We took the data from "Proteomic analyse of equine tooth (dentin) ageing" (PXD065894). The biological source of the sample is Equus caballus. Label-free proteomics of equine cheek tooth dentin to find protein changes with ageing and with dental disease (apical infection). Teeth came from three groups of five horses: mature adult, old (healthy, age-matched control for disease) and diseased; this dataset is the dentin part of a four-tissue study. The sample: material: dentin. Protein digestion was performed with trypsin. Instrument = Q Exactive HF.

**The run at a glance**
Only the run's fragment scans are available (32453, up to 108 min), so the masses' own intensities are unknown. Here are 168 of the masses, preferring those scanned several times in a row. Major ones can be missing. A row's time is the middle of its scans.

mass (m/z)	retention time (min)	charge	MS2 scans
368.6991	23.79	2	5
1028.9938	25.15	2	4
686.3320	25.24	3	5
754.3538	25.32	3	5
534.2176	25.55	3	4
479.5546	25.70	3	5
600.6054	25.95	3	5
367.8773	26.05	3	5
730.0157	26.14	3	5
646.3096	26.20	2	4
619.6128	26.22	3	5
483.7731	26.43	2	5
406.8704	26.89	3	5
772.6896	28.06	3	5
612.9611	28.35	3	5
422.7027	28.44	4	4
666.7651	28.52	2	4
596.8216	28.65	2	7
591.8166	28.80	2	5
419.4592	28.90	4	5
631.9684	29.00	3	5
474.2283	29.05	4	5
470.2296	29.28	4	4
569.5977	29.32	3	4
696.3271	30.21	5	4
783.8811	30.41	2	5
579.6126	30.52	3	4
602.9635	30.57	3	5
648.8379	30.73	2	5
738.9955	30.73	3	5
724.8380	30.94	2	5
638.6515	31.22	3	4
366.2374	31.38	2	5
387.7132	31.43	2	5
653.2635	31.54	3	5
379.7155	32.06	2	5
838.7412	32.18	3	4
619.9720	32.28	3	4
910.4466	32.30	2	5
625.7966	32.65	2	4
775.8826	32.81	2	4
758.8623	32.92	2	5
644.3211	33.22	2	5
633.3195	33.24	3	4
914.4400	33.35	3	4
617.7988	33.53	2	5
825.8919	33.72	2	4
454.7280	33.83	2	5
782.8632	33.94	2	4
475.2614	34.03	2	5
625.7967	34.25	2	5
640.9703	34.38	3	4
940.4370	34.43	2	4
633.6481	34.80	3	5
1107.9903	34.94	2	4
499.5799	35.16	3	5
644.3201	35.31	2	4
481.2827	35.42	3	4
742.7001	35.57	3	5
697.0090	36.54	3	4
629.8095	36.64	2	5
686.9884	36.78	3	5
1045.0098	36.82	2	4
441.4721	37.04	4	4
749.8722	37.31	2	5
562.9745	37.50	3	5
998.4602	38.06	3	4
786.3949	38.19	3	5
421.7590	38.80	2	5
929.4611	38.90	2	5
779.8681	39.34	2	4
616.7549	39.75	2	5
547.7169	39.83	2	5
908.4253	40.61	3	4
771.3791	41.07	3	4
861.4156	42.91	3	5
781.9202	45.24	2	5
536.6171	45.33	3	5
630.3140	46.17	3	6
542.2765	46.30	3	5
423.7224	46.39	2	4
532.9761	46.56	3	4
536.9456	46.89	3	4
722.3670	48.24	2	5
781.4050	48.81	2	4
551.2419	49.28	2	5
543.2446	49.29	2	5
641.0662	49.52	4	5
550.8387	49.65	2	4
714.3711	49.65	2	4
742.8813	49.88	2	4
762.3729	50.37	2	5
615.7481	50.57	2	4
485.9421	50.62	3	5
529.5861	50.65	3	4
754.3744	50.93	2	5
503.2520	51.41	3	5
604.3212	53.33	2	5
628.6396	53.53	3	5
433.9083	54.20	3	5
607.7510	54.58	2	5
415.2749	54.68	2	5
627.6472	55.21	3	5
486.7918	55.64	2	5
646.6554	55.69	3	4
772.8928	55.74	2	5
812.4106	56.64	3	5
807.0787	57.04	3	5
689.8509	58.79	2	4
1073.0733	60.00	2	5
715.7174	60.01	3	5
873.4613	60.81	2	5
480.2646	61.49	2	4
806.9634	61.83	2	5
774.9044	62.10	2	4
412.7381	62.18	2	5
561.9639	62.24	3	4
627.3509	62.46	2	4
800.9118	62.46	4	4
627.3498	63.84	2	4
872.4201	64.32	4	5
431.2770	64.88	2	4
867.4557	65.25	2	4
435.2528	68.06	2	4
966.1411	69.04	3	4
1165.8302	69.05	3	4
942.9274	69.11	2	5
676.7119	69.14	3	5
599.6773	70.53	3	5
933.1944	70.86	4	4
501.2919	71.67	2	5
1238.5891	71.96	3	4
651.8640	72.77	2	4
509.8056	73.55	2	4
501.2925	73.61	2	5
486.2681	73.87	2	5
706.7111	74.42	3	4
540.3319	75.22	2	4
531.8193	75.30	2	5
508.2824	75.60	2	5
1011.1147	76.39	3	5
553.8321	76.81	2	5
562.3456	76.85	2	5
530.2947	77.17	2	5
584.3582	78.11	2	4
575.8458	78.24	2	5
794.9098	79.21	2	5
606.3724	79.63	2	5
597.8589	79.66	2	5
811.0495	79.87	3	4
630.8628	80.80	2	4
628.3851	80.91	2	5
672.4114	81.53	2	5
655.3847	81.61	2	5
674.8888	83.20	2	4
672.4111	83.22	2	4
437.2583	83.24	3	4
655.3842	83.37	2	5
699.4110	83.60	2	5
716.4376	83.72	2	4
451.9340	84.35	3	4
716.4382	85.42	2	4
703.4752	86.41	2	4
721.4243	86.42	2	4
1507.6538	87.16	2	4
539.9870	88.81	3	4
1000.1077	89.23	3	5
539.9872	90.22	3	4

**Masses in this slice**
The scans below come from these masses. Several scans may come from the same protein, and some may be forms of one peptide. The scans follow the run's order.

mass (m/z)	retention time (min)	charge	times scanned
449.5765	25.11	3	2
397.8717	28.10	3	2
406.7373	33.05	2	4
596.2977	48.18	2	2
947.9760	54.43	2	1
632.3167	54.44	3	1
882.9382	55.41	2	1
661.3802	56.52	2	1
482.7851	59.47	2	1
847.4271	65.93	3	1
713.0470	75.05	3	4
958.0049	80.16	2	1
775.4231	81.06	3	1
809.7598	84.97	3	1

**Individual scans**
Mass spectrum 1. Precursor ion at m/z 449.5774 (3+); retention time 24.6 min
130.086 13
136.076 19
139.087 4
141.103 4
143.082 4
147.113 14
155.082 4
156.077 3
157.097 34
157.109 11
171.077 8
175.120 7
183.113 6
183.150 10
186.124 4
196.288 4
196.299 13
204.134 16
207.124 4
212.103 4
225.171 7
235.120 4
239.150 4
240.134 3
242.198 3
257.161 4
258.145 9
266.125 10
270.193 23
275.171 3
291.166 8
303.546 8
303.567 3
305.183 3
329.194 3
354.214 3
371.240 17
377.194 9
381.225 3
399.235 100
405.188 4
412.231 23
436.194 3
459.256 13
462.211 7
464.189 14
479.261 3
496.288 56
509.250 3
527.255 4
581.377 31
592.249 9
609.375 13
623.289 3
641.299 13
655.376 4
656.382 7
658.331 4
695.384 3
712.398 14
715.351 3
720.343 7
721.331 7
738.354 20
Proposed peptide: RIEPIPDNHQK - high, 99%
Interpreted peaks:
y(1)-NH3	130.09
y(1)	147.11
b(4)-NH3(2+)	240.13
a(2)	242.20
y(2)-H2O	257.16
y(2)-NH3	258.15
internal HQ	266.13
b(2)	270.19
y(2)	275.17
a(3)	371.24
b(3)-H2O	381.23
b(3)	399.24
y(3)	412.23
internal PDNH	464.19
b(4)-NH3	479.26
b(4)	496.29
y(4)-NH3	509.25
a(5)	581.38
internal PDNHQ	592.25
b(5)	609.38
y(5)-H2O	623.29
y(5)	641.30
y(6)-H2O	720.34
y(6)-NH3	721.33
y(6)	738.35

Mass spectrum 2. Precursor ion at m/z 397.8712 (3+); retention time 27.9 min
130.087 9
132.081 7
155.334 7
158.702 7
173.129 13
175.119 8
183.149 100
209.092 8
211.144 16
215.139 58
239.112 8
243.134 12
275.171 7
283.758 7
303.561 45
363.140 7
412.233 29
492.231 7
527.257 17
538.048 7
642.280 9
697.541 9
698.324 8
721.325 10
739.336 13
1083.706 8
Proposed peptide: IEPIPDN(+0.98)HQK - high, 99%
Interpreted peaks:
y(1)-NH3	130.09
a(2)	215.14
b(2)	243.13
y(2)	275.17
y(3)	412.23
y(4)	527.26
y(5)	642.28
y(6)-H2O	721.33
y(6)	739.34

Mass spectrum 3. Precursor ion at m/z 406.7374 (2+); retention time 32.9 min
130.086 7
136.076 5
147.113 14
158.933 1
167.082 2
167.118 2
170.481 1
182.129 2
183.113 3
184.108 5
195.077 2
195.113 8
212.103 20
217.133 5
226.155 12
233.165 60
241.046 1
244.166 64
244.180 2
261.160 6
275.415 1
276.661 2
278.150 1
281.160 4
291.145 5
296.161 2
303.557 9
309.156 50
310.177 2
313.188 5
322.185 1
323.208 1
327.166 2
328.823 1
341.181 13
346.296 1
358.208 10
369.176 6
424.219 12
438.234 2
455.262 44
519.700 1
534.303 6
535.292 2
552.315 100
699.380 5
Proposed peptide: IFPPNPK - high, 99%
Interpreted peaks:
y(1)-NH3	130.09
y(1)	147.11
internal PP-CO	167.12
internal PN-CO	184.11
internal PP	195.11
internal PN	212.10
y(2)-H2O	226.16
a(2)	233.17
y(2)	244.17
b(2)	261.16
y(5)(2+)	276.66
internal PPN	309.16
y(3)-NH3	341.18
b(3)	358.21
y(4)-NH3	438.23
b(4)	455.26
y(5)-NH3	535.29
y(5)	552.32
y(6)	699.38

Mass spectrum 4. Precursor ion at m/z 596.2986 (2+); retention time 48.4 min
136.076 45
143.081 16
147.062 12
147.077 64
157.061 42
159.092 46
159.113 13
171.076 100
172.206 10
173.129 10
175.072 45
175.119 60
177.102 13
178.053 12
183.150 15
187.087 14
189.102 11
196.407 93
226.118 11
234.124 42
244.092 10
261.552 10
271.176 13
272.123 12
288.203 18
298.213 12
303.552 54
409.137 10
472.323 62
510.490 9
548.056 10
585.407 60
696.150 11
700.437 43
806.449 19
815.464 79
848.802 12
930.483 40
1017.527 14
Proposed peptide: SSSDN(+0.98)DIALLR - high, 99%
Interpreted peaks:
a(2)	147.08
b(2)-H2O	157.06
b(2)	175.07
y(1)	175.12
b(3)-H2O	244.09
y(2)-NH3	271.18
y(2)	288.20
internal IAL	298.21
y(4)	472.32
y(5)	585.41
y(6)	700.44
y(7)	815.46
y(8)	930.48
y(9)	1017.53

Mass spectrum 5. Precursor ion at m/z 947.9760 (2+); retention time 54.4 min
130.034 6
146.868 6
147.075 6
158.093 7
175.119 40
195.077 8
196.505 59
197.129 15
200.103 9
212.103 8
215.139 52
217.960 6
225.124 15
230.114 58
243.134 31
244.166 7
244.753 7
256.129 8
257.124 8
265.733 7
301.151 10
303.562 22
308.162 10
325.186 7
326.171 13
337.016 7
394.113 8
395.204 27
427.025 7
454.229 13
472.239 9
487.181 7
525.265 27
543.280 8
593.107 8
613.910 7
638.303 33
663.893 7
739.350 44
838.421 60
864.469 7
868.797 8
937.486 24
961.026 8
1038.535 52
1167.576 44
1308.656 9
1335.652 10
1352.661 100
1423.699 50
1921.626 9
Proposed peptide: ELTQAGQETVVTGWGYR - high, 99%
Interpreted peaks:
y(1)-NH3	158.09
y(1)	175.12
internal QA	200.10
internal TQ-H2O	212.10
a(2)	215.14
b(2)-H2O	225.12
internal TQ	230.11
b(2)	243.13
internal QAG	257.12
internal TQA	301.15
b(3)-H2O	326.17
y(3)	395.20
b(4)-H2O	454.23
b(4)	472.24
b(5)-H2O	525.27
b(5)	543.28
y(5)	638.30
y(6)	739.35
y(7)	838.42
y(8)	937.49
y(9)	1038.54
y(10)	1167.58
y(12)	1352.66
y(13)	1423.70

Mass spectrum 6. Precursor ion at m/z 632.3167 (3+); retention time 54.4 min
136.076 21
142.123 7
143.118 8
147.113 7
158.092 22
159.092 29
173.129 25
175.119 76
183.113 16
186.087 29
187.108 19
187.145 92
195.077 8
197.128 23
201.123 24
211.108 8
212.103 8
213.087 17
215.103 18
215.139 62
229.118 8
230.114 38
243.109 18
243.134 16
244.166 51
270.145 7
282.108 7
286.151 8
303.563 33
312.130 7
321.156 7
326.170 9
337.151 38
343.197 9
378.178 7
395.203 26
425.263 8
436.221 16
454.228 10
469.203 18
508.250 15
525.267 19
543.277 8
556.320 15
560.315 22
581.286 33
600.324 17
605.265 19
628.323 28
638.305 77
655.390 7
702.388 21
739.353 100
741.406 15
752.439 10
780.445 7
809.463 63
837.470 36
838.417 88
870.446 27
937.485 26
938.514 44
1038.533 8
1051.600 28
The same neutral mass as scan 5, in a different charge state and at about the same time. The peaks in common include that scan's b(5), y(1), y(3), y(5), y(6), y(7), y(8) and y(9).
Proposed peptide: ELTQAGQETVVTGWGYR - high, 99%
Interpreted peaks:
Y immonium	136.08
y(1)-NH3	158.09
W immonium	159.09
internal TV-CO	173.13
y(1)	175.12
internal TV-H2O	183.11
internal GQ	186.09
internal TV	201.12
internal TQ-H2O	212.10
a(2)	215.14
internal TQ	230.11
b(2)	243.13
y(2)-NH3	321.16
b(3)-H2O	326.17
internal LTQ	343.20
y(3)-NH3	378.18
y(3)	395.20
b(4)-H2O	454.23
b(5)-H2O	525.27
b(5)	543.28
y(4)	581.29
y(5)	638.31
y(6)	739.35
y(7)	838.42
y(8)	937.49
y(9)	1038.53

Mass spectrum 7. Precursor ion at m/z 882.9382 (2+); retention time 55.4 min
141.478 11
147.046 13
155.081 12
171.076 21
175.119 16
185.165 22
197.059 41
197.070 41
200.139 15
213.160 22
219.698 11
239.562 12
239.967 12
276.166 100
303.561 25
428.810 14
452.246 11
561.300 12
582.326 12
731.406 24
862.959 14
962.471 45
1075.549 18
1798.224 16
Proposed peptide: LVSENM(+15.99)LC(+57.02)AGILGDTR - fairly high, 90%
Interpreted peaks:
y(1)	175.12
a(2)	185.17
b(2)	213.16
y(2)	276.17
y(5)	561.30
y(7)	731.41
y(9)	962.47
y(10)	1075.55

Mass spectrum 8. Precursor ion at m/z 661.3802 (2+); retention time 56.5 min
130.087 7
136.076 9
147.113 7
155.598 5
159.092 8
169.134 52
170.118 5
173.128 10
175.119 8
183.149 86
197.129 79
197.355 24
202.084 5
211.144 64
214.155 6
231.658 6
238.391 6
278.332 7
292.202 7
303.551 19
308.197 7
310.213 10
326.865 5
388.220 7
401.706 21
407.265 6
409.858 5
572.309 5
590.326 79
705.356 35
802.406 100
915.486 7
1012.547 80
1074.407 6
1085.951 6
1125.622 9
Proposed peptide: VPLPLPN(+0.98)GASSLR - high, 99%
Interpreted peaks:
a(2)	169.13
y(1)	175.12
internal PL-CO	183.15
b(2)	197.13
internal PL	211.14
b(3)-H2O	292.20
internal PLP	308.20
b(3)	310.21
y(8)(2+)	401.71
b(4)	407.27
y(6)	590.33
y(7)	705.36
y(8)	802.41
y(9)	915.49
y(10)	1012.55
y(11)	1125.62

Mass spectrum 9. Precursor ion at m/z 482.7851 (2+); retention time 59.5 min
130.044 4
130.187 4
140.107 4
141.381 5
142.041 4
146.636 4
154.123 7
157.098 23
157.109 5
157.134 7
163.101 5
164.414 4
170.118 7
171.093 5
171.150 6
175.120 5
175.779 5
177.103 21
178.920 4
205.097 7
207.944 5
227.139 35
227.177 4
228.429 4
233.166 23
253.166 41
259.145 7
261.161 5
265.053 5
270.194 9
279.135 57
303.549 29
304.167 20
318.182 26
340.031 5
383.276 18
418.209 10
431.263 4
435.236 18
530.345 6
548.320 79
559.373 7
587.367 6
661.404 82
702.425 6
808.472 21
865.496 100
Proposed peptide: VGFLLRPY - high, 99%
Interpreted peaks:
b(2)	157.10
internal GF-CO	177.10
internal GF	205.10
internal LL	227.18
internal FL-CO	233.17
internal FL	261.16
internal LR	270.19
y(2)	279.14
b(3)	304.17
internal GFL	318.18
internal LLR	383.28
y(3)-NH3	418.21
internal GFLL	431.26
y(3)	435.24
internal FLLR	530.35
y(4)	548.32
y(5)	661.40
y(6)	808.47
y(7)	865.50

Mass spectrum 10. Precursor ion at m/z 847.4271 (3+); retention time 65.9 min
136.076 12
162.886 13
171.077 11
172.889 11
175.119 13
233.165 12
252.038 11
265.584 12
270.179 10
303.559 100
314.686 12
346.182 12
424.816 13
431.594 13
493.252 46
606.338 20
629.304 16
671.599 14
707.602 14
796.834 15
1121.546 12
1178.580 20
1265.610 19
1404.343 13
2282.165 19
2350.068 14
Proposed peptide: VHATGYVNTAFLSGGEESLLFGNR selected as M+1 - fairly high, 90%
Interpreted peaks:
Y immonium	136.08
y(1)	175.12
y(3)	346.18
y(4)	493.25
y(5)	606.34
b(6)	629.30
y(11)	1178.58
y(12)	1265.61

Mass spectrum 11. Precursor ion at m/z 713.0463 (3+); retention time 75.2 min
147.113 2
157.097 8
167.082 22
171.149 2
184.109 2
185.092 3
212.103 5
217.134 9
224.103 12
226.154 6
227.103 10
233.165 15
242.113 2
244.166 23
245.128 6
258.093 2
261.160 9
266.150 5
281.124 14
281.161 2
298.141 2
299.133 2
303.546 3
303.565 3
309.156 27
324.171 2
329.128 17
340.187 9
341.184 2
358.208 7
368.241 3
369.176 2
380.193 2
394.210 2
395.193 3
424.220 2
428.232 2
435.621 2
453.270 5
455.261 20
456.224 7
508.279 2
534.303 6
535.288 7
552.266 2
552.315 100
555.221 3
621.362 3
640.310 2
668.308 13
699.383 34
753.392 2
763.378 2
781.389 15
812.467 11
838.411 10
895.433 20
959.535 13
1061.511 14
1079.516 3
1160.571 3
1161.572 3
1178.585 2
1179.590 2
Against scan 3, the neutral mass is about 1324.66 Da heavier. Shared peaks include that scan's y(1), y(2), y(5) and y(6).
Proposed peptide: C(+57.02)PAPELLGGPSVFIFPPNPK - high, 99%
Interpreted peaks:
y(1)	147.11
internal PS-CO	157.10
internal PS-H2O	167.08
internal PN-CO	184.11
internal PS	185.09
internal PN	212.10
internal FP-CO	217.13
internal GPS-H2O	224.10
y(2)-H2O	226.15
internal PE	227.10
internal FI-CO	233.17
internal GPS	242.11
y(2)	244.17
internal FP	245.13
b(2)	258.09
internal FI	261.16
internal PAP	266.15
internal APE	298.14
internal GGPS	299.13
internal PPN	309.16
b(3)	329.13
internal PEL	340.19
y(3)-NH3	341.18
y(3)	358.21
internal PAPE	395.19
internal PELL	453.27
y(4)	455.26
internal FPPN	456.22
internal PAPEL	508.28
y(5)-NH3	535.29
y(5)	552.32
b(5)	555.22
internal PAPELL	621.36
a(6)	640.31
b(6)	668.31
y(6)	699.38
a(7)	753.39
b(7)-H2O	763.38
b(7)	781.39
y(7)	812.47
b(8)	838.41
b(9)	895.43
y(8)	959.54
b(11)-H2O	1061.51
b(11)	1079.52
b(12)-H2O	1160.57
b(12)-H2O iso1	1161.57
b(12)	1178.59
b(12) iso1	1179.59

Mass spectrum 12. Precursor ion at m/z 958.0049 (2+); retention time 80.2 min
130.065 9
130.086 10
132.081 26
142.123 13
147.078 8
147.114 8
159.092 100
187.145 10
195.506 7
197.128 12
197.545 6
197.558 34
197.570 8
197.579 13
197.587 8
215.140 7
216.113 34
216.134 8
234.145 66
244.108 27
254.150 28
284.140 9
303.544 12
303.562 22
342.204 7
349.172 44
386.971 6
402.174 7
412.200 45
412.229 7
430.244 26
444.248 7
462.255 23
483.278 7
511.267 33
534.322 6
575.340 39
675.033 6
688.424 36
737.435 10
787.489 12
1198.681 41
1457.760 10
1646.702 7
Proposed peptide: LTGWGDSPWQVILLDSK - high, 99%
Interpreted peaks:
y(1)-NH3	130.09
y(1)	147.11
W immonium	159.09
a(2)	187.15
b(2)-H2O	197.13
b(2)	215.14
internal GW-CO	216.11
y(2)-H2O	216.13
y(2)	234.15
internal GW	244.11
b(3)-H2O	254.15
internal PW	284.14
internal LLD	342.20
y(3)	349.17
internal TGWG	402.17
internal PWQ	412.20
y(4)-H2O	444.25
y(4)	462.26
internal PWQV	511.27
y(5)	575.34
y(6)	688.42
internal PWQVIL	737.44
y(7)	787.49
y(10)	1198.68
y(13)	1457.76

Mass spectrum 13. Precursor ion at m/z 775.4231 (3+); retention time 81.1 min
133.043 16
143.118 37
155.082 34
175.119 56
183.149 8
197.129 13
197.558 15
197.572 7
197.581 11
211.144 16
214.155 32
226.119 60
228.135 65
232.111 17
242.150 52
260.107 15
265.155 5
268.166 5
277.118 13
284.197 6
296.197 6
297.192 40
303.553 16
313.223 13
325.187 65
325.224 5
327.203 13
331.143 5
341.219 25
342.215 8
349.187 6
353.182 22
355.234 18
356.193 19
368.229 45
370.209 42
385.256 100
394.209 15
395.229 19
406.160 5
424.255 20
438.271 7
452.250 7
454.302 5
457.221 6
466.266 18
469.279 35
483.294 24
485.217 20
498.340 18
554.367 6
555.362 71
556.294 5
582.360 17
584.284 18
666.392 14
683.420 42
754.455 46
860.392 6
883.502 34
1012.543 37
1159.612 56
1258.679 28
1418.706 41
Proposed peptide: GAVQLLPGAVC(+57.02)VFEEAQGLPLR - high, 99%
Interpreted peaks:
C(cam) immonium	133.04
internal PG	155.08
y(1)	175.12
internal LP-CO	183.15
internal LP	211.14
internal QL-CO	214.16
internal PGA	226.12
b(3)	228.14
internal VC(+57.02)-CO	232.11
internal QL	242.15
internal VC(+57.02)	260.11
internal LPG	268.17
internal FE	277.12
internal PGAV	325.19
internal AVC(+57.02)	331.14
internal VQL	341.22
y(6)(2+)	342.22
internal QLL	355.23
b(4)	356.19
y(3)-NH3	368.23
internal AQGL	370.21
y(3)	385.26
internal FEE	406.16
b(5)-NH3	452.25
internal VQLL	454.30
b(5)	469.28
internal PGAVC(+57.02)	485.22
y(4)	498.34
a(6)	554.37
y(5)	555.36
b(6)	582.36
internal PGAVC(+57.02)V	584.28
y(6)-NH3	666.39
y(6)	683.42
y(7)	754.46
y(8)	883.50
y(9)	1012.54
y(10)	1159.61
y(11)	1258.68
y(12)	1418.71

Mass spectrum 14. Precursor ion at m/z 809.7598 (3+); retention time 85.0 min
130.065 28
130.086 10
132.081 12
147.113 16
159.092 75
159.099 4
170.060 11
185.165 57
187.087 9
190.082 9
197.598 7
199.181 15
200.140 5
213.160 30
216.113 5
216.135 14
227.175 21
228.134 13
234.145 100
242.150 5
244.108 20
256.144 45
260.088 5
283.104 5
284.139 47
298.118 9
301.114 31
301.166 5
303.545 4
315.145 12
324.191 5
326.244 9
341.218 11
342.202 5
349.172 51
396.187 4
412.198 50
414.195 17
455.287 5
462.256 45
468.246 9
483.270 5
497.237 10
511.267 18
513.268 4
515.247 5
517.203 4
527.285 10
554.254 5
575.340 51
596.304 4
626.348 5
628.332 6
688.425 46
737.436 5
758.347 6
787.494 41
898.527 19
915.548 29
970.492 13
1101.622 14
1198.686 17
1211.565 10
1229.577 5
Relative to scan 12, this peptide measures about 512.26 Da heavier. Recurring here: scan 12's y(1), y(2), y(3), y(4), y(5), y(6), y(7) and y(10).
Proposed peptide: LVN(+0.98)GQLTGWGDSPWQVILLDSK - fairly high, 85%; alternatively LVNGQ(+0.98)LTGWGDSPWQVILLDSK - very low, 10%
The peaks do not settle the modification site.
Interpreted peaks (first sequence):
y(1)-NH3	130.09
y(1)	147.11
W immonium	159.09
a(2)	185.17
internal IL-CO	199.18
internal QV-CO	200.14
b(2)	213.16
internal GW-CO	216.11
y(2)-H2O	216.14
internal IL	227.18
internal QV	228.13
y(2)	234.15
internal QL	242.15
internal GW	244.11
internal PW-CO	256.14
internal GDS	260.09
internal PW	284.14
internal N(+0.98)GQ	301.11
internal WQ	315.15
internal VIL	326.24
internal QVI	341.22
internal LLD	342.20
y(3)	349.17
internal PWQ	412.20
internal N(+0.98)GQL	414.20
internal ILLD	455.29
y(4)	462.26
internal PWQV	511.27
b(5)	513.27
y(5)	575.34
b(6)	626.35
y(6)	688.43
internal PWQVIL	737.44
y(7)	787.49
y(8)-NH3	898.53
y(8)	915.55
b(9)	970.49
y(9)	1101.62
y(10)	1198.69
b(12)-H2O	1211.57
b(12)	1229.58

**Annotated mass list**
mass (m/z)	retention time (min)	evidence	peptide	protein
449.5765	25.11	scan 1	RIEPIPDNHQK	IGHC1
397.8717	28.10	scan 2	IEPIPDN(+0.98)HQK	IGHC1
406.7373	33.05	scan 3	IFPPNPK	IGHC1
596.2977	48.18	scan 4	SSSDN(+0.98)DIALLR	PROC
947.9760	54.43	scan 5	ELTQAGQETVVTGWGYR	PROC
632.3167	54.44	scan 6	ELTQAGQETVVTGWGYR	PROC
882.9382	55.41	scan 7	LVSENM(+15.99)LC(+57.02)AGILGDTR	PROC
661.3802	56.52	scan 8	VPLPLPN(+0.98)GASSLR	AOC2
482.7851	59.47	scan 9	VGFLLRPY	AOC2
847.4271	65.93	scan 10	VHATGYVNTAFLSGGEESLLFGNR selected as M+1	AOC2
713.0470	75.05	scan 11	C(+57.02)PAPELLGGPSVFIFPPNPK	IGHC1
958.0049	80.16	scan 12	LTGWGDSPWQVILLDSK	PROC
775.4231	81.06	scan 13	GAVQLLPGAVC(+57.02)VFEEAQGLPLR	AOC2
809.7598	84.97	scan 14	LVN(+0.98)GQLTGWGDSPWQVILLDSK (site uncertain)	PROC

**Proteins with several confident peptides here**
- Scans 1, 2, 3 and 11: 4 peptides of Immunoglobulin gamma 1 heavy chain constant region (IGHC1, Q95M34). These scans cover residues 97-107 and 117-136 of its 337 residues.
- Scans 4, 5, 6, 7, 12 and 14: 5 peptides of Vitamin K-dependent protein C (PROC, A0A5F5PZL5). These scans cover residues 436-457, 518-528, 553-569 and 600-615 of its 681 residues.
- Scans 8, 9, 10 and 13: 4 peptides of Amine oxidase (AOC2, A0A9L0TLM3). These scans cover residues 285-297, 414-435, 483-506 and 697-704 of its 756 residues.